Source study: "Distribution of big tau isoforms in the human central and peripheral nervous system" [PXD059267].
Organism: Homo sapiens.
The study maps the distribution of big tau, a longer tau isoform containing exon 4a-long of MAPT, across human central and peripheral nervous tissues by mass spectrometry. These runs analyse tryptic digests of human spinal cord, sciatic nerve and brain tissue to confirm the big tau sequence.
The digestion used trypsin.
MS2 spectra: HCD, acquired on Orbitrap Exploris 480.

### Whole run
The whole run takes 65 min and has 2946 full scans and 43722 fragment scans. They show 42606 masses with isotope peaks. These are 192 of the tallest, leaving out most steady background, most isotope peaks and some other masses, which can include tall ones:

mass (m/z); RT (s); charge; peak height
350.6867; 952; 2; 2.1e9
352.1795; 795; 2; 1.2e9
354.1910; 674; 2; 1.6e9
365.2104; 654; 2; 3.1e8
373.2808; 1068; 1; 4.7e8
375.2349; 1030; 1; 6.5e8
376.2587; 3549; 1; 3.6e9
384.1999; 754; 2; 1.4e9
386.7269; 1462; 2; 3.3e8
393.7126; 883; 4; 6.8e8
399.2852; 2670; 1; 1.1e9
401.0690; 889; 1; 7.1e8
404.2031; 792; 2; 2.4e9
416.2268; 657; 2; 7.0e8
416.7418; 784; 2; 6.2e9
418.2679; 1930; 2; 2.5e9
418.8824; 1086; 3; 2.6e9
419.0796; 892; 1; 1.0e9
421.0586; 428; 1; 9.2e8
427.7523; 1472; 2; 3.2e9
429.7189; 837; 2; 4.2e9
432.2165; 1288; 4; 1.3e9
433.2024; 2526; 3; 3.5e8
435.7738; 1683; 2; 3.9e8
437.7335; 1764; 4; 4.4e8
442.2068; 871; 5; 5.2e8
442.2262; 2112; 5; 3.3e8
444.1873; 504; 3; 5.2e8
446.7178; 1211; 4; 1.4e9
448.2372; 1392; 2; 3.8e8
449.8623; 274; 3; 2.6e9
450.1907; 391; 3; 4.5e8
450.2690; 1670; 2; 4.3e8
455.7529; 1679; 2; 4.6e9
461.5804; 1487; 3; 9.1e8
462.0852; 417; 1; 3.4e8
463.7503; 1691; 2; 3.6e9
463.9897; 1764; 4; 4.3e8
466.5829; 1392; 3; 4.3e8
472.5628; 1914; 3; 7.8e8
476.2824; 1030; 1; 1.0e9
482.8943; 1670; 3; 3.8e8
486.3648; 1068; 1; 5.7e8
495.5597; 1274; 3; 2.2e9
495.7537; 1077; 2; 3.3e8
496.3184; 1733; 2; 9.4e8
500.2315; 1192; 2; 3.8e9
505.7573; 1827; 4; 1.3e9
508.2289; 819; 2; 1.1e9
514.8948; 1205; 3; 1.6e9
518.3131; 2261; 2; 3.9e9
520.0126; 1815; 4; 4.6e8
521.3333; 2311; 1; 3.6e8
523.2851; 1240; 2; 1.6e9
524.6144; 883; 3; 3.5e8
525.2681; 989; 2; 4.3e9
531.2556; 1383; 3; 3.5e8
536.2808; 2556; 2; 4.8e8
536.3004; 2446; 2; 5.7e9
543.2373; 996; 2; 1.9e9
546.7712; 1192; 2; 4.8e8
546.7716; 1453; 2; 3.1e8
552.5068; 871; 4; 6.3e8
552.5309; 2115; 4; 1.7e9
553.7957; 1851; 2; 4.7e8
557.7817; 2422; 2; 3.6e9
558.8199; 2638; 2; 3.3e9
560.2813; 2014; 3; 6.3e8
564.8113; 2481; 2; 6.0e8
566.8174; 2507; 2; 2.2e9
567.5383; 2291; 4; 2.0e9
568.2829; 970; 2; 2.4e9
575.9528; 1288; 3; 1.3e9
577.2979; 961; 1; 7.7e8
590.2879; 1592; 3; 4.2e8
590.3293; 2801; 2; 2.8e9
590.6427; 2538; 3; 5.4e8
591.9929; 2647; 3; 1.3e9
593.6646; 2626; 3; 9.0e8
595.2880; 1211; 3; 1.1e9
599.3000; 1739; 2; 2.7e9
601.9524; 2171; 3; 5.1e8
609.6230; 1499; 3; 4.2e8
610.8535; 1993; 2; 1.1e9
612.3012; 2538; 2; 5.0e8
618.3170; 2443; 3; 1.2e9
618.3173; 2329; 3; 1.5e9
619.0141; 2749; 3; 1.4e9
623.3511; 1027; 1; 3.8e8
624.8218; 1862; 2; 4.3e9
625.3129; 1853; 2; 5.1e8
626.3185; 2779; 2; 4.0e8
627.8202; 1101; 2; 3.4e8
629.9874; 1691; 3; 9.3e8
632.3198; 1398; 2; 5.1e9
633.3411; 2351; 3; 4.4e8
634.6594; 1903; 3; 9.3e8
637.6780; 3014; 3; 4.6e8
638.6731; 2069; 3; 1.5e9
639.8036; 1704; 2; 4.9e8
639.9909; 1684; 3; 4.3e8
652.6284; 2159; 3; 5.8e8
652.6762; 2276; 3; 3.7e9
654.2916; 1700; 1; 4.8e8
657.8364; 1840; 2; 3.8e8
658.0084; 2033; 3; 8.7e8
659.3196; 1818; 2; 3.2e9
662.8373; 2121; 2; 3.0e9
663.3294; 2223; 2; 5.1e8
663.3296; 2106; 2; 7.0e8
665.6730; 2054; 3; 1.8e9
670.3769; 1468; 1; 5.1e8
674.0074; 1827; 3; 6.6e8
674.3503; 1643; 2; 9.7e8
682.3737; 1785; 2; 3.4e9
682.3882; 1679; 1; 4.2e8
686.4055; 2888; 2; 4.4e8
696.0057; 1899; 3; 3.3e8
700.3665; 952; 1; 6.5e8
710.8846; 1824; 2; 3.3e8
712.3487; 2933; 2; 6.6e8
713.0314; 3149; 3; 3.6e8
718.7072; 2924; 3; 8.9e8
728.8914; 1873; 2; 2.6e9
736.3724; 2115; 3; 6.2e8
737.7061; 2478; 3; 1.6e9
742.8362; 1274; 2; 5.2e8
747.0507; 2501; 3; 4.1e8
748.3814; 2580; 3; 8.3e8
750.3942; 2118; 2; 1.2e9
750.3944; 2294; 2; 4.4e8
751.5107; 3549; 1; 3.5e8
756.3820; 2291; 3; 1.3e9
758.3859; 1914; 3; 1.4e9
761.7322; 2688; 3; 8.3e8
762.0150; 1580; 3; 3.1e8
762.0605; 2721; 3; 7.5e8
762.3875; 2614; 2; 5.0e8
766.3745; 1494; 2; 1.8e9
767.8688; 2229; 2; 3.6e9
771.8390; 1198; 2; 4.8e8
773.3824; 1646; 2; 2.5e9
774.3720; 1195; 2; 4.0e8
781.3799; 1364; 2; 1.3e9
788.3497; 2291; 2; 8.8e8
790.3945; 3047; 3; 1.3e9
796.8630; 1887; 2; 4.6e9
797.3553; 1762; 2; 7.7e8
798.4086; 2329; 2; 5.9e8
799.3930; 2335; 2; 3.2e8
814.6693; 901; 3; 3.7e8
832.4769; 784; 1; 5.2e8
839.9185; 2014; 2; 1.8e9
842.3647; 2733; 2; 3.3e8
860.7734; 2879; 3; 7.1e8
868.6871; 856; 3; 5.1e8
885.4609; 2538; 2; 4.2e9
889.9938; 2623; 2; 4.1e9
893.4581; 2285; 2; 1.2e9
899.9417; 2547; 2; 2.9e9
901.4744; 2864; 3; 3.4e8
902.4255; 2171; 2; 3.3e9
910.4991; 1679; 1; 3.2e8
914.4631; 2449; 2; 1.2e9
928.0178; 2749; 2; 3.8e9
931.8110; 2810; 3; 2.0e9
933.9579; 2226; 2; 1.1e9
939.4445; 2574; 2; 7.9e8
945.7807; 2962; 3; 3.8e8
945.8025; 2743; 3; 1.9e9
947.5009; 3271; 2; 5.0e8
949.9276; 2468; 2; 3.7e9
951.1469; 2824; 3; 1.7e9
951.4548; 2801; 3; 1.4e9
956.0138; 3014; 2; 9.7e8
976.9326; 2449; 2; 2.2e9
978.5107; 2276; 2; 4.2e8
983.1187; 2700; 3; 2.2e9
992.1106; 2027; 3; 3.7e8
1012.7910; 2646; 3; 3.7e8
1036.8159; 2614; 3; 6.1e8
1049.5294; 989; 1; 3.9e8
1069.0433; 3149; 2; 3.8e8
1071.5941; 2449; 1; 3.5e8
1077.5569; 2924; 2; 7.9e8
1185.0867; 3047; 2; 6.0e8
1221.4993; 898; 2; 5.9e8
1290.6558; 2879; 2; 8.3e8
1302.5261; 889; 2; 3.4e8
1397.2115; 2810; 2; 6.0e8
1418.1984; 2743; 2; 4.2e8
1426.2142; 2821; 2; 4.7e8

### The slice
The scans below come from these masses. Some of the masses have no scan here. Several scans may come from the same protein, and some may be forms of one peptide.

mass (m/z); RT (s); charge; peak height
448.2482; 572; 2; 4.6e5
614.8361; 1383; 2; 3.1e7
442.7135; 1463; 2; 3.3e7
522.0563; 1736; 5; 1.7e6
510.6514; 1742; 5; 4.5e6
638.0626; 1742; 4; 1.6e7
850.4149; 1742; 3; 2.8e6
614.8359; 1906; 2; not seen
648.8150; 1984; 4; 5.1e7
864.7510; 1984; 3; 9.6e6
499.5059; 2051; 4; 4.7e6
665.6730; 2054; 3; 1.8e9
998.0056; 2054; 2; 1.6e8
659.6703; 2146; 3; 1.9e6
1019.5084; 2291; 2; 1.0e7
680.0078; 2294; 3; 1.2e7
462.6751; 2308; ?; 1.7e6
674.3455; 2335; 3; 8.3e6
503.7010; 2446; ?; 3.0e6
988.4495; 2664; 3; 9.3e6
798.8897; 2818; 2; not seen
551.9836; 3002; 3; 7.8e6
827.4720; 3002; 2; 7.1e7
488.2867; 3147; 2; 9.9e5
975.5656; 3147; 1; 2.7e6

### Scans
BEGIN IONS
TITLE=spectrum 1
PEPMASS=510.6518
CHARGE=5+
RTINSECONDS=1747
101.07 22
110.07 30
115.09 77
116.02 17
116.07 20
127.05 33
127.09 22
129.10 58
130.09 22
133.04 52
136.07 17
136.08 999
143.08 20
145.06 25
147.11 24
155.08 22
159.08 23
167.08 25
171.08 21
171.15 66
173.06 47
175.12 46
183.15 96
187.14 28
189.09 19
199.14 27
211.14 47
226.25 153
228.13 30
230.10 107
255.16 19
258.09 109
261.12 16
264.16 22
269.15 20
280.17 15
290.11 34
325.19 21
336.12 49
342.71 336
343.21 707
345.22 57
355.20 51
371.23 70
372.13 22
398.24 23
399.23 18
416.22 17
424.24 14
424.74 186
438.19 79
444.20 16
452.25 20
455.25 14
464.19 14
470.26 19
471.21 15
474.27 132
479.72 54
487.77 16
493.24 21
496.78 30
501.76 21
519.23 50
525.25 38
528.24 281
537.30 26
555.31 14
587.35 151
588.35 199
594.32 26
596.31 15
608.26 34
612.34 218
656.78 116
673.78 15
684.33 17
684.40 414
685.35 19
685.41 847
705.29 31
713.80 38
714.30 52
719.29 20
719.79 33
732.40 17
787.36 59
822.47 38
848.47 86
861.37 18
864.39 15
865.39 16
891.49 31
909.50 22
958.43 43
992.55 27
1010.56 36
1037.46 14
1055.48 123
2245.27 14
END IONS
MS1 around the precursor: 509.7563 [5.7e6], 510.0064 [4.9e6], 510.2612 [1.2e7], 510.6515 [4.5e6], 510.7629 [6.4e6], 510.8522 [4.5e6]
Candidates, best first: {"KLEPSGPISTINPC(+57.02)PPC(+57.02)KEC(+57.02)HK": "secure"}
Fragment assignments: 110.07 = imm(H), 129.10 = y1-H2O, 130.09 = y1-NH3, 133.04 = imm(C(cam)), 147.11 = y1, 269.15 = b5-H2O²⁺, 325.19 = internal INP, 355.20 = b7²⁺, 371.23 = b3, 372.13 = internal NPC(+57.02), 399.23 = internal PIST, 416.22 = internal STIN, 438.19 = y10³⁺, 444.20 = y3, 452.25 = internal PSGPI, 455.25 = b9²⁺, 479.72 = y7²⁺, 496.78 = b10-H2O²⁺, 519.23 = y8-H2O²⁺, 528.24 = y8²⁺, 537.30 = b5-H2O, 555.31 = b5, 594.32 = b6-H2O, 608.26 = y9²⁺, 612.34 = b6, 656.78 = y10²⁺, 705.29 = y11-NH3²⁺, 713.80 = y11²⁺, 714.30 = y11²⁺+i, 822.47 = b8, 861.37 = y6, 864.39 = y14²⁺, 891.49 = b9-H2O, 909.50 = b9, 958.43 = y7, 992.55 = b10-H2O, 1010.56 = b10, 1037.46 = y8-H2O, 1055.48 = y8

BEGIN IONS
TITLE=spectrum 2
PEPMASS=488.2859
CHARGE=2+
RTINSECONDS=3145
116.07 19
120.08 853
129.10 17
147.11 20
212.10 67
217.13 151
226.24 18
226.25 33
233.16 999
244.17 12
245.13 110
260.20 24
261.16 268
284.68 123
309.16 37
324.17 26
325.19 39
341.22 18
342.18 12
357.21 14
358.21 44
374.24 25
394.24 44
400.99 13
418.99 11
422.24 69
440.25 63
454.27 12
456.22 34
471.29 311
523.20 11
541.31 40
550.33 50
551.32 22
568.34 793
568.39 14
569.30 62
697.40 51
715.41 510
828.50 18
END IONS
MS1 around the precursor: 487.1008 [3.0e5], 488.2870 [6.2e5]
Candidates, best first: {"FIFPPNIK": "secure"}
Fragment assignments: 120.08 = imm(F), 129.10 = y1-H2O, 147.11 = y1, 212.10 = internal PN, 217.13 = internal FP-CO, 233.16 = a2, 245.13 = internal FP, 260.20 = y2, 261.16 = b2, 284.68 = y5²⁺, 309.16 = internal PPN, 325.19 = internal PNI, 342.18 = internal FPP, 357.21 = y3-NH3, 358.21 = y6²⁺, 374.24 = y3, 422.24 = internal PPNI, 454.27 = y4-NH3, 456.22 = internal FPPN, 471.29 = y4, 551.32 = y5-NH3, 568.34 = y5, 715.41 = y6, 828.50 = y7

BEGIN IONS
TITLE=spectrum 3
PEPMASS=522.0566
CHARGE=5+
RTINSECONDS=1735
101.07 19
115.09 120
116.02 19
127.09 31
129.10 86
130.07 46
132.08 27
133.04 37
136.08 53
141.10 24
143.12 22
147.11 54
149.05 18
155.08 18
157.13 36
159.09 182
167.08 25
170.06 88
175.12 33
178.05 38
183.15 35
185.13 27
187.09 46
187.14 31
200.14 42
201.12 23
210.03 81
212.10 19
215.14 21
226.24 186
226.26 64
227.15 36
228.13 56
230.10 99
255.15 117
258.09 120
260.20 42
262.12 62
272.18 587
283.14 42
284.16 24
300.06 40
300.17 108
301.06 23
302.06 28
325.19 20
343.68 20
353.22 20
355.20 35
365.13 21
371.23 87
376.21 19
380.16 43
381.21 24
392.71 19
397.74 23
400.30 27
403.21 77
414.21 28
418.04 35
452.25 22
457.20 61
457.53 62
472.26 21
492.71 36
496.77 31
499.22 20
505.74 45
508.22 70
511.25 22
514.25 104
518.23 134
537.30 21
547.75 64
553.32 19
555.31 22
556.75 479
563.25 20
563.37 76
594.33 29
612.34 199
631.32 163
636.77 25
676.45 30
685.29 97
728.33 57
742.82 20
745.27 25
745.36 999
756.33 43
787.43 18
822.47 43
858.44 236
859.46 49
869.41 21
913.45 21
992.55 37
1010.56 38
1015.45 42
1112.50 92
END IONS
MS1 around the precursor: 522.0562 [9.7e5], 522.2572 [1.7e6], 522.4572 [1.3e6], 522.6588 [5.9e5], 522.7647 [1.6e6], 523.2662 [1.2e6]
Candidates, best first: {"KLEPSGPISTINPC(+57.02)PPC(+57.02)K(+57.02)EC(+57.02)HK": "outside chance", "KLEPSGPISTINPC(+57.02)PPC(+57.02)KE(+57.02)C(+57.02)HK": "outside chance", "KLEPSGPISTINPC(+57.02)PPC(+57.02)KEC(+57.02)H(+57.02)K": "outside chance"}
Fragment assignments for the first candidate: 129.10 = y1-H2O, 133.04 = imm(C(cam)), 147.11 = y1, 325.19 = internal INP, 353.22 = b3-H2O, 355.20 = b7²⁺, 371.23 = b3, 452.25 = internal PSGPI, 457.20 = y10³⁺, 457.53 = y10³⁺+i, 496.77 = b10-H2O²⁺, 499.22 = y7-H2O²⁺, 508.22 = y7²⁺, 537.30 = b5-H2O, 547.75 = y8-H2O²⁺, 553.32 = b11-H2O²⁺, 555.31 = b5, 556.75 = y8²⁺, 594.33 = b6-H2O, 612.34 = b6, 636.77 = y9²⁺, 685.29 = y10²⁺, 822.47 = b8, 992.55 = b10-H2O, 1010.56 = b10, 1015.45 = y7, 1112.50 = y8

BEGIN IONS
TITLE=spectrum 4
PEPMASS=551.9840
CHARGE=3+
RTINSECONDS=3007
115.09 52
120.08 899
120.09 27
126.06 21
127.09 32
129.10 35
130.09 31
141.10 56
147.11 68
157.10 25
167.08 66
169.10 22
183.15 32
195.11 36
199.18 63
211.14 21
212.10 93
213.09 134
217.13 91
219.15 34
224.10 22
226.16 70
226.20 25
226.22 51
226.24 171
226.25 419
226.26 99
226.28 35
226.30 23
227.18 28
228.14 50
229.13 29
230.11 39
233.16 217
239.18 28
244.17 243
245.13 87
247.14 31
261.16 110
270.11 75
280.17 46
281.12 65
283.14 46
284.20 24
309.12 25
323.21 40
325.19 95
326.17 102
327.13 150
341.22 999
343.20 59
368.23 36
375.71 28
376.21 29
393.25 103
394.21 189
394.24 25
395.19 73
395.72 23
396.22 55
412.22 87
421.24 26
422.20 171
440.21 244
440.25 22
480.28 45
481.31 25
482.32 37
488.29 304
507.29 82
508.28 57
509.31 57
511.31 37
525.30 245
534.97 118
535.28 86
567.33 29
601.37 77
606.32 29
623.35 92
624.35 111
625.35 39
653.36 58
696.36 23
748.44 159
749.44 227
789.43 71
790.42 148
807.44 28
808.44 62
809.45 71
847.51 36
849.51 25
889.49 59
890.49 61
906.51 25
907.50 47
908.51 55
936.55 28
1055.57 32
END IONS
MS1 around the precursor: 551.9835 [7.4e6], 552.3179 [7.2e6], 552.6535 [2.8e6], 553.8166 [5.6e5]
Candidates, best first: {"APNLLGGPSVFIFPPK": "secure"}
Fragment assignments: 120.08 = imm(F), 129.10 = y1-H2O, 130.09 = y1-NH3, 141.10 = a2, 147.11 = y1, 169.10 = b2, 212.10 = internal GGP, 226.16 = y2-H2O, 228.14 = internal LGG, 244.17 = y2, 283.14 = b3, 284.20 = internal LLG, 323.21 = y3-H2O, 325.19 = internal PNL, 341.22 = y3, 368.23 = a4, 396.22 = b4, 481.31 = a5, 488.29 = y4, 507.29 = y9-H2O²⁺, 509.31 = b5, 601.37 = y5, 606.32 = b7-NH3, 623.35 = b7, 748.44 = y6, 789.43 = b9-H2O, 807.44 = b9, 847.51 = y7, 906.51 = b10

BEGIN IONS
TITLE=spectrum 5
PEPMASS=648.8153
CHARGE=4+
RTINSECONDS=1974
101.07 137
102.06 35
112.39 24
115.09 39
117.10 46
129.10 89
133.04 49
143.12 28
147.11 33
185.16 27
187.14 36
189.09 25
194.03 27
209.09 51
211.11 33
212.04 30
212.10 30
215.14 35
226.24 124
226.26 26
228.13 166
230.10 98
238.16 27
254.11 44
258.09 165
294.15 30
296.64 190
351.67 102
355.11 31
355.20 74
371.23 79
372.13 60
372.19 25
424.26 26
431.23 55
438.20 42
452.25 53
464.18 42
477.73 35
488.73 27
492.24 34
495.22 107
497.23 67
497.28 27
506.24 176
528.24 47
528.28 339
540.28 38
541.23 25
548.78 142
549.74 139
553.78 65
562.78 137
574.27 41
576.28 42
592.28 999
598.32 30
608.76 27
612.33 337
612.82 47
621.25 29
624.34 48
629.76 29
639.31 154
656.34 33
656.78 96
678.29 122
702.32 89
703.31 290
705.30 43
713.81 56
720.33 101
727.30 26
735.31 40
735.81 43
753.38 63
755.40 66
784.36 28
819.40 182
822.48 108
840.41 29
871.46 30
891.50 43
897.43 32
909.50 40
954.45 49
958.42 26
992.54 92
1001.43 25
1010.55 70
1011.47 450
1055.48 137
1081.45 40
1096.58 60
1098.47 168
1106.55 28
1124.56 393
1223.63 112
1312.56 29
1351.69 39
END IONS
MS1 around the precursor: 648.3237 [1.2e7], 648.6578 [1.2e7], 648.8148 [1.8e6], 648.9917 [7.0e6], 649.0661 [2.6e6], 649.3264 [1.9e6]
Against scan 1, the neutral mass is about 43.01 Da heavier. Shared peaks include scan 1's b3, b6, b7²⁺, b8, b9, b10 and y1. Shifted by that mass, divided by the ion's charge: that scan's y7 to 1001.43, y8 to 1098.47, y8²⁺ to 549.74, y9²⁺ to 629.76, y10²⁺ to 678.29.
Candidates, best first: {"KLEPSGPISTINPC(+57.02)PPC(+57.02)K(+43.01)EC(+57.02)HK": "favoured", "KLEPSGPISTINPC(+57.02)PPC(+57.02)KEC(+57.02)HK(+43.01)": "outside chance"}
Fragment assignments for the first candidate: 102.06 = imm(E), 129.10 = y1-H2O, 133.04 = imm(C(cam)), 147.11 = y1, 355.20 = b7²⁺, 371.23 = b3, 528.24 = y12³⁺, 541.23 = y8-NH3²⁺, 549.74 = y8²⁺, 612.33 = b6, 621.25 = y9-NH3²⁺, 629.76 = y9²⁺, 678.29 = y10²⁺, 735.31 = y11²⁺, 735.81 = y11²⁺+i, 784.36 = y20³⁺, 822.48 = b8, 891.50 = b9-H2O, 909.50 = b9, 992.54 = b10-H2O, 1001.43 = y7, 1010.55 = b10, 1081.45 = y8-NH3, 1098.47 = y8

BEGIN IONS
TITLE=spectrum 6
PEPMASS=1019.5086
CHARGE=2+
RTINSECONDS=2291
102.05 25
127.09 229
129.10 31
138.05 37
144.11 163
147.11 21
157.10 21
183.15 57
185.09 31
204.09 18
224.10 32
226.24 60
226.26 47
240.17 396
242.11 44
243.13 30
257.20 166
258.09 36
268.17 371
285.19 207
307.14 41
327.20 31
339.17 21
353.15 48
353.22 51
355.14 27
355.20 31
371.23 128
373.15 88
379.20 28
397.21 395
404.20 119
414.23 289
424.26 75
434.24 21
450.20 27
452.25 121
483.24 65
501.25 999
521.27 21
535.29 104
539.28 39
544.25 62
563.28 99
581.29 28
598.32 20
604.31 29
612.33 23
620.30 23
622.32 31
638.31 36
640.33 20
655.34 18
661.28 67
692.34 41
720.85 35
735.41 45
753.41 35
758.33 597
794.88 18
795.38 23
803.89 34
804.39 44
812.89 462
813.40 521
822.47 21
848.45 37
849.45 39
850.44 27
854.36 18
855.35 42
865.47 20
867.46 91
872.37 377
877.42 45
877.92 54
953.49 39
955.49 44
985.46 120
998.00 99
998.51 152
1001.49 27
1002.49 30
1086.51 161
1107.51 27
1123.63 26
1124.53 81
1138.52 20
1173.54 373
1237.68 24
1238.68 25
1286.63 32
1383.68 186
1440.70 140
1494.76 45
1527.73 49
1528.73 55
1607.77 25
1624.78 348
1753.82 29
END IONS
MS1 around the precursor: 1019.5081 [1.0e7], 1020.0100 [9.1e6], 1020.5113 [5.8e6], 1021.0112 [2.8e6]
Candidates, best first: {"K(+43.01)LEPSGPISTINPC(+57.02)PPC(+57.02)K": "probable"}
Fragment assignments: 102.05 = imm(E), 129.10 = y1-H2O, 144.11 = a1, 147.11 = y1, 157.10 = internal PS-CO, 185.09 = internal PS, 224.10 = internal PSG-H2O, 242.11 = internal PSG, 243.13 = internal LE, 257.20 = a2, 258.09 = internal PC(+57.02), 268.17 = b2-NH3, 285.19 = b2, 307.14 = y2, 339.17 = internal PSGP, 355.14 = internal PC(+57.02)P, 355.20 = internal SGPI, 397.21 = b3-NH3, 404.20 = y3, 414.23 = b3, 452.25 = internal PSGPI, 483.24 = y4-H2O, 501.25 = y4, 539.28 = internal PSGPIS, 581.29 = b5-NH3, 598.32 = b5, 638.31 = b6-NH3, 655.34 = b6, 661.28 = y5, 692.34 = y12²⁺, 720.85 = y13²⁺, 758.33 = y6, 803.89 = y15-H2O²⁺, 804.39 = y15-NH3²⁺, 812.89 = y15²⁺, 813.40 = y15²⁺+i, 848.45 = b8-NH3, 849.45 = b8-NH3+i, 855.35 = y7-NH3, 865.47 = b8, 872.37 = y7, 877.42 = y16²⁺, 877.92 = y16²⁺+i, 985.46 = y8, 1086.51 = y9, 1173.54 = y10, 1286.63 = y11, 1383.68 = y12, 1440.70 = y13, 1527.73 = y14, 1528.73 = y14+i, 1624.78 = y15, 1753.82 = y16

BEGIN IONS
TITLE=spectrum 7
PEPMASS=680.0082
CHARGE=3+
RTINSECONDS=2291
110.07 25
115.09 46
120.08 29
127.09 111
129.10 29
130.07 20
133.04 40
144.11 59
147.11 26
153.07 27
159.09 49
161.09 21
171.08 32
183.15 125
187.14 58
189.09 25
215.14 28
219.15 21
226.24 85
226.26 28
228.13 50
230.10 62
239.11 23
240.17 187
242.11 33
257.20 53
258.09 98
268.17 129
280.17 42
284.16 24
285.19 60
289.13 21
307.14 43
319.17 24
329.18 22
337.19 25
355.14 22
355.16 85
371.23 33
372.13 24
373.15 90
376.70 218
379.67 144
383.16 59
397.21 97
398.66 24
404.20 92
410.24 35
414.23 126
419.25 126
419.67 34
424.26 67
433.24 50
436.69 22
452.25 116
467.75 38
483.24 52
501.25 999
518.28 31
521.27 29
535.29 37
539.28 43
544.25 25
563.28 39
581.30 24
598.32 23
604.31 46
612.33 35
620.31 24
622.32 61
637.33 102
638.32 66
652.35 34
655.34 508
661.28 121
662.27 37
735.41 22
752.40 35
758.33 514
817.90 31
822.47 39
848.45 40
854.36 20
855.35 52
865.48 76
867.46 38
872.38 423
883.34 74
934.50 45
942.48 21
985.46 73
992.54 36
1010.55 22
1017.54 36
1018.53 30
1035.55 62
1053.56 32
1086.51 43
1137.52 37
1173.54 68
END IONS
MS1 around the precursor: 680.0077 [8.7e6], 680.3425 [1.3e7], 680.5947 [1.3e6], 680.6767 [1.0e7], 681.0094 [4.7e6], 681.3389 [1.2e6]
Same neutral mass as scan 6, in a different charge state and at about the same time. A modification may sit on another residue here, which would move the fragments between the two sites. The peaks in common include that scan's y3, y4, y5, y6, y7, y8, y9 and y10.
Candidates, best first: {"(+43.01)-KLEPSGPISTINPC(+57.02)PPC(+57.02)K": "probable"}
Fragment assignments: 129.10 = y1-H2O, 133.04 = imm(C(cam)), 144.11 = a1, 147.11 = y1, 161.09 = internal ST-CO, 171.08 = internal ST-H2O, 187.14 = internal TI-CO, 189.09 = internal ST, 215.14 = internal TI, 228.13 = internal IN, 230.10 = internal PC(+57.02)-CO, 242.11 = internal PSG, 257.20 = a2, 258.09 = internal PC(+57.02), 268.17 = b2-NH3, 285.19 = b2, 289.13 = y2-H2O, 307.14 = y2, 319.17 = b6-H2O²⁺, 329.18 = internal TIN, 355.14 = internal PC(+57.02)P, 372.13 = internal NPC(+57.02), 376.70 = b7²⁺, 379.67 = y6²⁺, 397.21 = b3-NH3, 404.20 = y3, 414.23 = b3, 433.24 = b8²⁺, 436.69 = y7²⁺, 452.25 = internal PSGPI, 467.75 = b9-H2O²⁺, 483.24 = y4-H2O, 501.25 = y4, 518.28 = b10-H2O²⁺, 539.28 = internal PSGPIS, 581.30 = b5-NH3, 598.32 = b5, 637.33 = b6-H2O, 638.32 = b6-NH3, 655.34 = b6, 661.28 = y5, 752.40 = b7, 758.33 = y6, 848.45 = b8-NH3, 855.35 = y7-NH3, 865.48 = b8, 872.38 = y7, 934.50 = b9-H2O, 985.46 = y8, 1035.55 = b10-H2O, 1053.56 = b10, 1086.51 = y9, 1173.54 = y10

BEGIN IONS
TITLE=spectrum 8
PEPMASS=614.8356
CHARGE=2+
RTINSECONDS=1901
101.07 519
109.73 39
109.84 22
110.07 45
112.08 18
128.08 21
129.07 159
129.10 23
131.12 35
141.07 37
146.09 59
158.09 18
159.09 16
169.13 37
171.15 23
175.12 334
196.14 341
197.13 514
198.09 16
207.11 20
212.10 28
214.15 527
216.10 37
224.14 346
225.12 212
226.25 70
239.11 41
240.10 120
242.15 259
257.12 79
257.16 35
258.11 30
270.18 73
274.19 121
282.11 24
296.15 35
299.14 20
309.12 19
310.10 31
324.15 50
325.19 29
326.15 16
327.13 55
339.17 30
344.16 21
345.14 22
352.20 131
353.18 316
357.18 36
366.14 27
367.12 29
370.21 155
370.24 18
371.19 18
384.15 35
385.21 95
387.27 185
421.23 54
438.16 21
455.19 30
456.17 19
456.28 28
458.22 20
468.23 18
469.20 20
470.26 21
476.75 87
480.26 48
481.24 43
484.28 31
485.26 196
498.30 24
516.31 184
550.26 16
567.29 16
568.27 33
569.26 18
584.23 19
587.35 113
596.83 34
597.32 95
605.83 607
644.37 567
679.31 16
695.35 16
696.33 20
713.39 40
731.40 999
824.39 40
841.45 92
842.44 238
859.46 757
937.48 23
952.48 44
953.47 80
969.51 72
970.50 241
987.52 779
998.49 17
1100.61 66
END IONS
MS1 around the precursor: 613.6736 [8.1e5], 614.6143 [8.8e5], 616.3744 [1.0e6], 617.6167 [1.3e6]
Candidates, best first: {"QLQQSGAELVR": "secure"}
Fragment assignments: 101.07 = a1, 129.07 = internal GA, 158.09 = y1-NH3, 175.12 = y1, 198.09 = internal QS-H2O, 214.15 = a2, 216.10 = internal QS, 224.14 = b2-H2O, 225.12 = b2-NH3, 240.10 = internal GAE-H2O, 242.15 = b2, 257.12 = internal QQ, 257.16 = y2-NH3, 258.11 = internal GAE, 274.19 = y2, 326.15 = internal QQS-H2O, 344.16 = internal QQS, 345.14 = internal SGAE, 352.20 = b3-H2O, 353.18 = b3-NH3, 370.21 = b3, 370.24 = y3-NH3, 387.27 = y3, 421.23 = y8-H2O²⁺, 480.26 = b4-H2O, 481.24 = b4-NH3, 485.26 = y9-H2O²⁺, 498.30 = y4-H2O, 516.31 = y4, 567.29 = b5-H2O, 568.27 = b5-NH3, 587.35 = y5, 605.83 = parent-H2O²⁺, 644.37 = y6, 695.35 = b7-H2O, 696.33 = b7-NH3, 713.39 = y7-H2O, 731.40 = y7, 824.39 = b8-H2O, 841.45 = y8-H2O, 842.44 = y8-NH3, 859.46 = y8, 937.48 = b9-H2O, 969.51 = y9-H2O, 970.50 = y9-NH3, 987.52 = y9, 1100.61 = y10

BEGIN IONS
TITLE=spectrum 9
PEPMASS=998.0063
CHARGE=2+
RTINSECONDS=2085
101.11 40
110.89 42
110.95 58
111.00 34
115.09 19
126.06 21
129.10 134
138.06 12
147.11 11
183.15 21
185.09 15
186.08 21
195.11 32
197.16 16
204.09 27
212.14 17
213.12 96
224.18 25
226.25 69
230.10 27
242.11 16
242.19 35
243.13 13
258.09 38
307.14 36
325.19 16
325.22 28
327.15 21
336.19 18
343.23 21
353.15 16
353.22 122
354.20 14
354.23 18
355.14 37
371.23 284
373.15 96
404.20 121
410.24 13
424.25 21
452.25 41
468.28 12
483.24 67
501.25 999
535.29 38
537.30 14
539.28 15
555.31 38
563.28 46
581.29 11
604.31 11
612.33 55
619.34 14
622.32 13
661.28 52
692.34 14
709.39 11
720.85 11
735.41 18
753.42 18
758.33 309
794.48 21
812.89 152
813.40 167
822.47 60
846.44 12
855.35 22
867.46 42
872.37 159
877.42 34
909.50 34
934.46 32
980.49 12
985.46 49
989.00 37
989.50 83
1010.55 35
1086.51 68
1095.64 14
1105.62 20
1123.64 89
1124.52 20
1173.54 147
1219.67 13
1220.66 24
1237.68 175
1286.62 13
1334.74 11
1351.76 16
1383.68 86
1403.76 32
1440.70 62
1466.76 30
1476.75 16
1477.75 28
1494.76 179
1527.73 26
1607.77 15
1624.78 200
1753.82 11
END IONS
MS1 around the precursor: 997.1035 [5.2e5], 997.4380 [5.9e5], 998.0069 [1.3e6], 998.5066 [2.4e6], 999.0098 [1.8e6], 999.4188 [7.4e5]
Relative to scan 6, the neutral mass is about 43.00 Da lighter. The peaks in common include scan 6's y12²⁺, y13, y13²⁺, y14, y15, y15²⁺, y16 and y16²⁺. Moved by the same mass: scan 6's b2 to 242.19, b3 to 371.23, b5 to 555.31, b6 to 612.33, b8 to 822.47.
Candidates, best first: {"KLEPSGPISTINPC(+57.02)PPC(+57.02)K": "secure"}
Fragment assignments: 101.11 = a1, 129.10 = y1-H2O, 147.11 = y1, 185.09 = internal PS, 195.11 = internal PP, 224.18 = b2-H2O, 230.10 = internal PC(+57.02)-CO, 242.11 = internal PSG, 242.19 = b2, 243.13 = internal LE, 258.09 = internal PC(+57.02), 307.14 = y2, 325.19 = internal INP, 343.23 = a3, 353.22 = b3-H2O, 354.20 = b3-NH3, 355.14 = internal PC(+57.02)P, 371.23 = b3, 404.20 = y3, 452.25 = internal PSGPI, 468.28 = b4, 483.24 = y4-H2O, 501.25 = y4, 537.30 = b5-H2O, 539.28 = internal PSGPIS, 555.31 = b5, 612.33 = b6, 619.34 = b12²⁺, 661.28 = y5, 692.34 = y12²⁺, 709.39 = b7, 720.85 = y13²⁺, 758.33 = y6, 794.48 = a8, 812.89 = y15²⁺, 813.40 = y15²⁺+i, 822.47 = b8, 855.35 = y7-NH3, 872.37 = y7, 877.42 = y16²⁺, 909.50 = b9, 985.46 = y8, 989.00 = parent-H2O²⁺, 989.50 = parent-NH3²⁺, 1010.55 = b10, 1086.51 = y9, 1095.64 = a11, 1105.62 = b11-H2O, 1123.64 = b11, 1173.54 = y10, 1219.67 = b12-H2O, 1220.66 = b12-NH3, 1237.68 = b12, 1286.62 = y11, 1334.74 = b13, 1383.68 = y12, 1440.70 = y13, 1466.76 = a14, 1476.75 = b14-H2O, 1477.75 = b14-NH3, 1494.76 = b14, 1527.73 = y14, 1624.78 = y15, 1753.82 = y16

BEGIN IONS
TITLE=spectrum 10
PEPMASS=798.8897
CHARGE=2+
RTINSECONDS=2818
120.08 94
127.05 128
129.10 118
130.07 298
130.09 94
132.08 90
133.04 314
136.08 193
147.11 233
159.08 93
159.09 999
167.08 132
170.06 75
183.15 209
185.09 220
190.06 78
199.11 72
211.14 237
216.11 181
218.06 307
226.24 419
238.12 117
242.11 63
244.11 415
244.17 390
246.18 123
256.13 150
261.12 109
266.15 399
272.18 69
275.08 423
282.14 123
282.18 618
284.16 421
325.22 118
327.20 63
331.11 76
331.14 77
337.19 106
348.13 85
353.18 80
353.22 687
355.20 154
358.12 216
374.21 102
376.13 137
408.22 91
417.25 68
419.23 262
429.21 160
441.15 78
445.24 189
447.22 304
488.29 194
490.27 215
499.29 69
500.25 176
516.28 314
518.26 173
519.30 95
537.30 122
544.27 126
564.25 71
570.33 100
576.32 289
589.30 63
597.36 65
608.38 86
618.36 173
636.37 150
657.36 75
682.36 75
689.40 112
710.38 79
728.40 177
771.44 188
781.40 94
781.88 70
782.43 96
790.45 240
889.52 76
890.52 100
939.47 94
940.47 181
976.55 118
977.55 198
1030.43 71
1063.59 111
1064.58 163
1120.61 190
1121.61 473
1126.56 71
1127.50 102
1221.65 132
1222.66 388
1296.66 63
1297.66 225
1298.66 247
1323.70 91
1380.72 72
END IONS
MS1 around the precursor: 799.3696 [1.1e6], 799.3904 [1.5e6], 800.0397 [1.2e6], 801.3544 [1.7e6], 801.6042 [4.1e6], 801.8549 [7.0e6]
Candidates, best first: {"C(+57.02)GGTTGSSVTLGC(+57.02)LVK": "secure"}
Fragment assignments: 129.10 = y1-H2O, 130.09 = y1-NH3, 133.04 = a1, 147.11 = y1, 190.06 = a2, 218.06 = b2, 246.18 = y2, 275.08 = b3, 348.13 = a4, 358.12 = b4-H2O, 376.13 = b4, 519.30 = y4, 576.32 = y5, 689.40 = y6, 790.45 = y7, 889.52 = y8, 976.55 = y9, 1063.59 = y10, 1120.61 = y11, 1221.65 = y12

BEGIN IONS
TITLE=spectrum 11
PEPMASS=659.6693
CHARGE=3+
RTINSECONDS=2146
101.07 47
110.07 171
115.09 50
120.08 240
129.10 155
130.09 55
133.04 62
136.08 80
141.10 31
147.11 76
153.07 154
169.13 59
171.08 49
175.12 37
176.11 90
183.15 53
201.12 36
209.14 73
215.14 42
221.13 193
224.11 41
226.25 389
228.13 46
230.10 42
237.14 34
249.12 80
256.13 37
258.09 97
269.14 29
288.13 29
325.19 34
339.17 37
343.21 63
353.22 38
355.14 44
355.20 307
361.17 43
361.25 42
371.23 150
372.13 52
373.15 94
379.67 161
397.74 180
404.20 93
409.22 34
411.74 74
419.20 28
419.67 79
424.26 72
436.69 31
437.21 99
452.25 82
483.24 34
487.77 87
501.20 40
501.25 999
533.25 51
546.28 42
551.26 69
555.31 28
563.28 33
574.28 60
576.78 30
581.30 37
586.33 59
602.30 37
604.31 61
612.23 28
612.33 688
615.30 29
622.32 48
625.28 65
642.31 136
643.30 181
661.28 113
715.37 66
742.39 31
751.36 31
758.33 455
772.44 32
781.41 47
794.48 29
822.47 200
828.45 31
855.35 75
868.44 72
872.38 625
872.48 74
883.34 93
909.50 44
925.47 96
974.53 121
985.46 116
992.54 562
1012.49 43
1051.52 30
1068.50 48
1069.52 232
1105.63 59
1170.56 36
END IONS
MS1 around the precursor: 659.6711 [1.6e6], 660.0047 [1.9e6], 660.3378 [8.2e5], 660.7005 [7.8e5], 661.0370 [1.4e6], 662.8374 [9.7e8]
Compared with scan 9, the neutral mass is about 18.01 Da lighter. Shared peaks include scan 9's b9, y1, y3, y4, y5, y6, y7 and y8. Moved by the same mass: that scan's b10 to 992.54, b11 to 1105.63, y9 to 1068.50.
Candidates, best first: {"KLEPSGPIST(-18.01)INPC(+57.02)PPC(+57.02)K": "probable"}
Fragment assignments: 129.10 = y1-H2O, 130.09 = y1-NH3, 133.04 = imm(C(cam)), 147.11 = y1, 153.07 = internal ST(-18.01)-H2O, 171.08 = internal ST(-18.01), 201.12 = internal IS, 228.13 = internal IN, 230.10 = internal PC(+57.02)-CO, 258.09 = internal PC(+57.02), 325.19 = internal INP, 339.17 = internal PSGP, 353.22 = b3-H2O, 355.14 = internal PC(+57.02)P, 355.20 = b7²⁺, 371.23 = b3, 372.13 = internal NPC(+57.02), 379.67 = y6²⁺, 404.20 = y3, 411.74 = b8²⁺, 436.69 = y7²⁺, 452.25 = internal PSGPI, 483.24 = y4-H2O, 487.77 = b10-H2O²⁺, 501.25 = y4, 555.31 = b5, 612.33 = b6, 661.28 = y5, 758.33 = y6, 794.48 = a8, 822.47 = b8, 855.35 = y7-NH3, 872.38 = y7, 909.50 = b9, 974.53 = b10-H2O, 985.46 = y8, 992.54 = b10, 1068.50 = y9, 1105.63 = b11

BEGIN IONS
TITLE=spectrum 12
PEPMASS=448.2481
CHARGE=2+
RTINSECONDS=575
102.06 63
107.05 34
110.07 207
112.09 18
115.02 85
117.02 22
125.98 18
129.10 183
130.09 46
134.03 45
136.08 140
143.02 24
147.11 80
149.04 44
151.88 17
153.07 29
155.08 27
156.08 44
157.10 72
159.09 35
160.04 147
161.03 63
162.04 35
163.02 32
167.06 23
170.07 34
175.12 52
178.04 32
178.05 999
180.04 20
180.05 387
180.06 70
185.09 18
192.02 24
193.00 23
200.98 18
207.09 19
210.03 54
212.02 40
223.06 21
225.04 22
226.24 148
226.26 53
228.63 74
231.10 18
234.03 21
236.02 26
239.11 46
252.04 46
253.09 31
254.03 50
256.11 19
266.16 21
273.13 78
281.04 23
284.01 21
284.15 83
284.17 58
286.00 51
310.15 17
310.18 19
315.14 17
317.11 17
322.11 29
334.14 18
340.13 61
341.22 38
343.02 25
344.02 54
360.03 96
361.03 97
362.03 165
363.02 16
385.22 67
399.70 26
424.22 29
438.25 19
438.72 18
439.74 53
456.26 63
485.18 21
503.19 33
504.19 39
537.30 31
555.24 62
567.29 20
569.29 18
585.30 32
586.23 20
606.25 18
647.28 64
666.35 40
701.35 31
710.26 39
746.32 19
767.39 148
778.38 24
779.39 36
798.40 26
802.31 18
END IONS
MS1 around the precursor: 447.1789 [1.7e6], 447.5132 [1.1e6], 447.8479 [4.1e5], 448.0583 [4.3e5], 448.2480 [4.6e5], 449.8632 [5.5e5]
Candidates, best first: {"KTELNYK": "probable"}
Fragment assignments: 102.06 = imm(E), 129.10 = y1-H2O, 130.09 = y1-NH3, 136.08 = imm(Y), 147.11 = y1, 310.18 = y2, 424.22 = y3, 439.74 = parent-NH3²⁺, 537.30 = y4, 569.29 = b5-NH3, 666.35 = y5, 767.39 = y6

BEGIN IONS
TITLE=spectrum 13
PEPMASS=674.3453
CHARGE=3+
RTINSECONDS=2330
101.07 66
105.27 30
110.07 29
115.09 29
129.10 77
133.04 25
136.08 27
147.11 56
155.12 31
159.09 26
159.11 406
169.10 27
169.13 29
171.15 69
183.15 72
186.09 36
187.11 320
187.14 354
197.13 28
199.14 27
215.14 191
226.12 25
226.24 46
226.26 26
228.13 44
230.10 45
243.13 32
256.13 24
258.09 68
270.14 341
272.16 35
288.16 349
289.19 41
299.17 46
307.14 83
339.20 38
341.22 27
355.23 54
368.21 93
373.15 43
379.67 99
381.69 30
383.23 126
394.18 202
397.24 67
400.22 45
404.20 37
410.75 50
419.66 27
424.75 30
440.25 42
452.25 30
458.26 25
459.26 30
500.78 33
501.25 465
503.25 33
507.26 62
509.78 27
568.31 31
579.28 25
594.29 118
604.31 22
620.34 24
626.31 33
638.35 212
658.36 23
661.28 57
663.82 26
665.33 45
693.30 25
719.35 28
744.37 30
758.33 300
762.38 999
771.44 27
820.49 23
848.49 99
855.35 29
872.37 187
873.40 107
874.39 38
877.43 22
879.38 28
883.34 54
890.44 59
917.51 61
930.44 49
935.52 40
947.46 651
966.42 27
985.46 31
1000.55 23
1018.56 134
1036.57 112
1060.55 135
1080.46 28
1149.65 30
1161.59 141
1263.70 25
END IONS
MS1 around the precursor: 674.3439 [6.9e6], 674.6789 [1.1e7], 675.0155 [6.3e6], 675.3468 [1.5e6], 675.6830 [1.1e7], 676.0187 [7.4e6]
Relative to scan 9, the neutral mass is about 26.02 Da heavier. Shared peaks include scan 9's y1, y2, y3, y4, y5, y6, y7 and y8. Moved by the same mass: that scan's b3 to 397.24, b6 to 638.35, b8 to 848.49, b9 to 935.52, b10 to 1036.57.
Candidates, best first: {"(+26.02)-KLEPSGPISTINPC(+57.02)PPC(+57.02)K": "favoured"}
Fragment assignments: 129.10 = y1-H2O, 133.04 = imm(C(cam)), 147.11 = y1, 155.12 = b1, 307.14 = y2, 368.21 = b7²⁺, 379.67 = y6²⁺, 397.24 = b3, 404.20 = y3, 424.75 = b8²⁺, 452.25 = internal PSGPI, 459.26 = b9-H2O²⁺, 501.25 = y4, 509.78 = b10-H2O²⁺, 620.34 = b6-H2O, 638.35 = b6, 661.28 = y5, 758.33 = y6, 820.49 = a8, 848.49 = b8, 855.35 = y7-NH3, 872.37 = y7, 917.51 = b9-H2O, 935.52 = b9, 985.46 = y8, 1018.56 = b10-H2O, 1036.57 = b10, 1149.65 = b11, 1263.70 = b12

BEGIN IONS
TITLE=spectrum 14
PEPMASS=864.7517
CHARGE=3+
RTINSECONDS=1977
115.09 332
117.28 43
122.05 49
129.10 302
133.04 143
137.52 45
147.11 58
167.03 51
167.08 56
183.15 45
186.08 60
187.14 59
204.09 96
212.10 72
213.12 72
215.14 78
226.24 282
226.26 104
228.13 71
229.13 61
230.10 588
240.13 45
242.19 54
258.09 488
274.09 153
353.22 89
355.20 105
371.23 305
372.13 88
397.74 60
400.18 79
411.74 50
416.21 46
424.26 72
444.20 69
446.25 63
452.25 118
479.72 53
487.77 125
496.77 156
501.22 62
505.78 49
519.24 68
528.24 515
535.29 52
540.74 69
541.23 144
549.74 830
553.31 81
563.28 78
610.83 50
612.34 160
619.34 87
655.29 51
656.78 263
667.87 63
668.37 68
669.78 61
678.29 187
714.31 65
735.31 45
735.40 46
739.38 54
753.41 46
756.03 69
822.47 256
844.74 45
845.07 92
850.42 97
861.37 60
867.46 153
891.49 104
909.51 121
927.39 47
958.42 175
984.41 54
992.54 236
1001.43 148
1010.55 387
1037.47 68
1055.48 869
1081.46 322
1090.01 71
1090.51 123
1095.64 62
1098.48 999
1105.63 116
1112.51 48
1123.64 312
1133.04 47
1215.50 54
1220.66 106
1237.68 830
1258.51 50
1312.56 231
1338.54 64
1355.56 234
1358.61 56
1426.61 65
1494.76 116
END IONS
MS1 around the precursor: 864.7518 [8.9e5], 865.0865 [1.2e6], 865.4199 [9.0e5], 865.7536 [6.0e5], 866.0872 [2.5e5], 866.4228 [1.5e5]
Against scan 1, the neutral mass is about 43.01 Da heavier. The peaks in common include scan 1's b3, b6, b7²⁺, b8, b9, b10, y1 and y3. Moved by the same mass, divided by the ion's charge: that scan's y7 to 1001.43, y7²⁺ to 501.22, y8 to 1098.48, y8²⁺ to 549.74, y10²⁺ to 678.29.
Candidates, best first: {"KLEPSGPISTINPC(+57.02)PPC(+57.02)K(+43.01)EC(+57.02)HK": "favoured"}
Fragment assignments: 129.10 = y1-H2O, 133.04 = imm(C(cam)), 147.11 = y1, 187.14 = internal TI-CO, 212.10 = internal NP, 215.14 = internal TI, 228.13 = internal IN, 230.10 = internal PC(+57.02)-CO, 242.19 = b2, 258.09 = internal PC(+57.02), 353.22 = b3-H2O, 355.20 = b7²⁺, 371.23 = b3, 372.13 = internal NPC(+57.02), 411.74 = b8²⁺, 416.21 = internal STIN, 444.20 = y3, 446.25 = b9-H2O²⁺, 452.25 = internal PSGPI, 496.77 = b10-H2O²⁺, 501.22 = y7²⁺, 505.78 = b10²⁺, 540.74 = y8-H2O²⁺, 541.23 = y8-NH3²⁺, 549.74 = y8²⁺, 553.31 = b11-H2O²⁺, 610.83 = b12-NH3²⁺, 612.34 = b6, 619.34 = b12²⁺, 655.29 = internal PPC(+57.02)K(+43.01)E, 667.87 = b13²⁺, 668.37 = b13²⁺+i, 669.78 = y10-NH3²⁺, 678.29 = y10²⁺, 735.31 = y11²⁺, 739.38 = b14-NH3²⁺, 822.47 = b8, 891.49 = b9-H2O, 909.51 = b9, 984.41 = y7-NH3, 992.54 = b10-H2O, 1001.43 = y7, 1010.55 = b10, 1081.46 = y8-NH3, 1095.64 = a11, 1098.48 = y8, 1105.63 = b11-H2O, 1123.64 = b11, 1220.66 = b12-NH3, 1237.68 = b12, 1258.51 = y9, 1338.54 = y10-NH3, 1355.56 = y10, 1494.76 = b14

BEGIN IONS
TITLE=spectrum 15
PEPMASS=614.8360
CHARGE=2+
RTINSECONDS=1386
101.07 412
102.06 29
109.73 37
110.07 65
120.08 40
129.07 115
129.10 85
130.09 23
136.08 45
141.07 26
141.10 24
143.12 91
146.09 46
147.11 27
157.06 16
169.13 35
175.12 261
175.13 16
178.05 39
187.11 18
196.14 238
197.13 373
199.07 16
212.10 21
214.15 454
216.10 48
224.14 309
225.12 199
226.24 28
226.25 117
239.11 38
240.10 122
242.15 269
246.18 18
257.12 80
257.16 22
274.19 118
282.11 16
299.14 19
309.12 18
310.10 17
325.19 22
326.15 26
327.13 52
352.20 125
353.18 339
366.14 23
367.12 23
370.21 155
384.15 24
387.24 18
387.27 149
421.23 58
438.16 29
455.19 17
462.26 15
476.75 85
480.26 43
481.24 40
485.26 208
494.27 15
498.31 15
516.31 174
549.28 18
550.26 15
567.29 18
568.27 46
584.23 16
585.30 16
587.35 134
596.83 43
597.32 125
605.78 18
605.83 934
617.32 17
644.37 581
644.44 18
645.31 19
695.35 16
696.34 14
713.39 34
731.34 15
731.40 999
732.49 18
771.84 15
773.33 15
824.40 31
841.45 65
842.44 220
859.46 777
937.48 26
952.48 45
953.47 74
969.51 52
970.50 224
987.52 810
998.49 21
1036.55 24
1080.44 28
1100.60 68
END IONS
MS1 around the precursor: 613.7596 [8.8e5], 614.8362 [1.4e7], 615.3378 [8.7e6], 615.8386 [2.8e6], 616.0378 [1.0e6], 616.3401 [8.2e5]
The same precursor as scan 8, but 9 min earlier. The peaks in common include that scan's y3, y4, y5, y6, y7, y8, y9 and y10.
Candidates, best first: {"QLQQSGAELVR": "secure"}
Fragment assignments: 101.07 = a1, 102.06 = imm(E), 129.07 = internal GA, 175.12 = y1, 214.15 = a2, 216.10 = internal QS, 224.14 = b2-H2O, 225.12 = b2-NH3, 242.15 = b2, 257.12 = internal QQ, 257.16 = y2-NH3, 274.19 = y2, 352.20 = b3-H2O, 353.18 = b3-NH3, 370.21 = b3, 387.27 = y3, 421.23 = y8-H2O²⁺, 480.26 = b4-H2O, 481.24 = b4-NH3, 485.26 = y9-H2O²⁺, 494.27 = y9²⁺, 498.31 = y4-H2O, 516.31 = y4, 567.29 = b5-H2O, 568.27 = b5-NH3, 585.30 = b5, 587.35 = y5, 605.83 = parent-H2O²⁺, 644.37 = y6, 695.35 = b7-H2O, 713.39 = y7-H2O, 731.40 = y7, 841.45 = y8-H2O, 842.44 = y8-NH3, 859.46 = y8, 937.48 = b9-H2O, 969.51 = y9-H2O, 970.50 = y9-NH3, 987.52 = y9, 1036.55 = b10-H2O, 1100.60 = y10

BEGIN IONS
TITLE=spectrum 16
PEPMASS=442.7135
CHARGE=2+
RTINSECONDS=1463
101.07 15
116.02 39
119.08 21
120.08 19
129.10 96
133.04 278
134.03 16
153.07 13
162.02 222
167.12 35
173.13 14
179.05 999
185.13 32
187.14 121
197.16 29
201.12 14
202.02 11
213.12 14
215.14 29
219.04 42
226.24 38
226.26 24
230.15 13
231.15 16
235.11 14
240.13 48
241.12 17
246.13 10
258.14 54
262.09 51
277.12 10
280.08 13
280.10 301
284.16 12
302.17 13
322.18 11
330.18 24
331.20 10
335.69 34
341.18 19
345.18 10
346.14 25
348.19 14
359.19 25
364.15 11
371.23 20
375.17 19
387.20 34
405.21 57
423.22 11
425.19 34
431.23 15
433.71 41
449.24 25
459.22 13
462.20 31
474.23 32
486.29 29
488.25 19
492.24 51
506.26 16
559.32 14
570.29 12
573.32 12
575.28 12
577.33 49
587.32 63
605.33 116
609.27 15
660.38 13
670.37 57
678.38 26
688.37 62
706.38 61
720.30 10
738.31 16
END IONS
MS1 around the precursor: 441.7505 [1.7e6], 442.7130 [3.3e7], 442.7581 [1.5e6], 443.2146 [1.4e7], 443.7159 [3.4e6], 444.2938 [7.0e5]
Candidates, best first: {"KEFSLTC(+57.02)": "secure"}
Fragment assignments: 120.08 = imm(F), 133.04 = imm(C(cam)), 173.13 = internal SL-CO, 179.05 = y1, 187.14 = internal LT-CO, 201.12 = internal SL, 215.14 = internal LT, 230.15 = a2, 235.11 = internal FS, 240.13 = b2-H2O, 241.12 = b2-NH3, 258.14 = b2, 262.09 = y2-H2O, 277.12 = internal EF, 280.10 = y2, 284.16 = internal SLT-H2O, 302.17 = internal SLT, 330.18 = internal FSL-H2O, 345.18 = b6-NH3²⁺, 346.14 = internal EFS-H2O, 348.19 = internal FSL, 364.15 = internal EFS, 375.17 = y3-H2O, 387.20 = b3-H2O, 405.21 = b3, 433.71 = parent-H2O²⁺, 449.24 = internal FSLT, 462.20 = y4-H2O, 474.23 = b4-H2O, 492.24 = b4, 577.33 = a5, 587.32 = b5-H2O, 605.33 = b5, 609.27 = y5-H2O, 678.38 = a6, 688.37 = b6-H2O, 706.38 = b6, 738.31 = y6-H2O

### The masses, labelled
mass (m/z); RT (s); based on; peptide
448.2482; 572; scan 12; KTELNYK
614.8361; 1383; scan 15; QLQQSGAELVR
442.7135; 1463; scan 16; KEFSLTC(+57.02)
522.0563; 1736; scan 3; KLEPSGPISTINPC(+57.02)PPC(+57.02)K(+57.02)EC(+57.02)HK (only a guess)
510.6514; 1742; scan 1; KLEPSGPISTINPC(+57.02)PPC(+57.02)KEC(+57.02)HK
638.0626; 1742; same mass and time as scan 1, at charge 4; KLEPSGPISTINPC(+57.02)PPC(+57.02)KEC(+57.02)HK
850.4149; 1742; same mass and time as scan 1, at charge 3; KLEPSGPISTINPC(+57.02)PPC(+57.02)KEC(+57.02)HK
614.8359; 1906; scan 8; QLQQSGAELVR
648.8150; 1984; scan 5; KLEPSGPISTINPC(+57.02)PPC(+57.02)K(+43.01)EC(+57.02)HK (uncertain)
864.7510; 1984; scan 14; KLEPSGPISTINPC(+57.02)PPC(+57.02)K(+43.01)EC(+57.02)HK (uncertain)
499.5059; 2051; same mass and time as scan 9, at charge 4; KLEPSGPISTINPC(+57.02)PPC(+57.02)K
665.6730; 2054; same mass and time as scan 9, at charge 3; KLEPSGPISTINPC(+57.02)PPC(+57.02)K
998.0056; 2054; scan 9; KLEPSGPISTINPC(+57.02)PPC(+57.02)K
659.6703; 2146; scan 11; KLEPSGPIST(-18.01)INPC(+57.02)PPC(+57.02)K
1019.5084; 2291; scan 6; K(+43.01)LEPSGPISTINPC(+57.02)PPC(+57.02)K
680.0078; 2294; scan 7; (+43.01)-KLEPSGPISTINPC(+57.02)PPC(+57.02)K
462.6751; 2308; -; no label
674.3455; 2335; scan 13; (+26.02)-KLEPSGPISTINPC(+57.02)PPC(+57.02)K (uncertain)
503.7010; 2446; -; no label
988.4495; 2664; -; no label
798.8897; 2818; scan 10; C(+57.02)GGTTGSSVTLGC(+57.02)LVK
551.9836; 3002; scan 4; APNLLGGPSVFIFPPK
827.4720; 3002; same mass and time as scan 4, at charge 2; APNLLGGPSVFIFPPK
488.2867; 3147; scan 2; FIFPPNIK
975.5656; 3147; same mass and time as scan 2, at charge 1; FIFPPNIK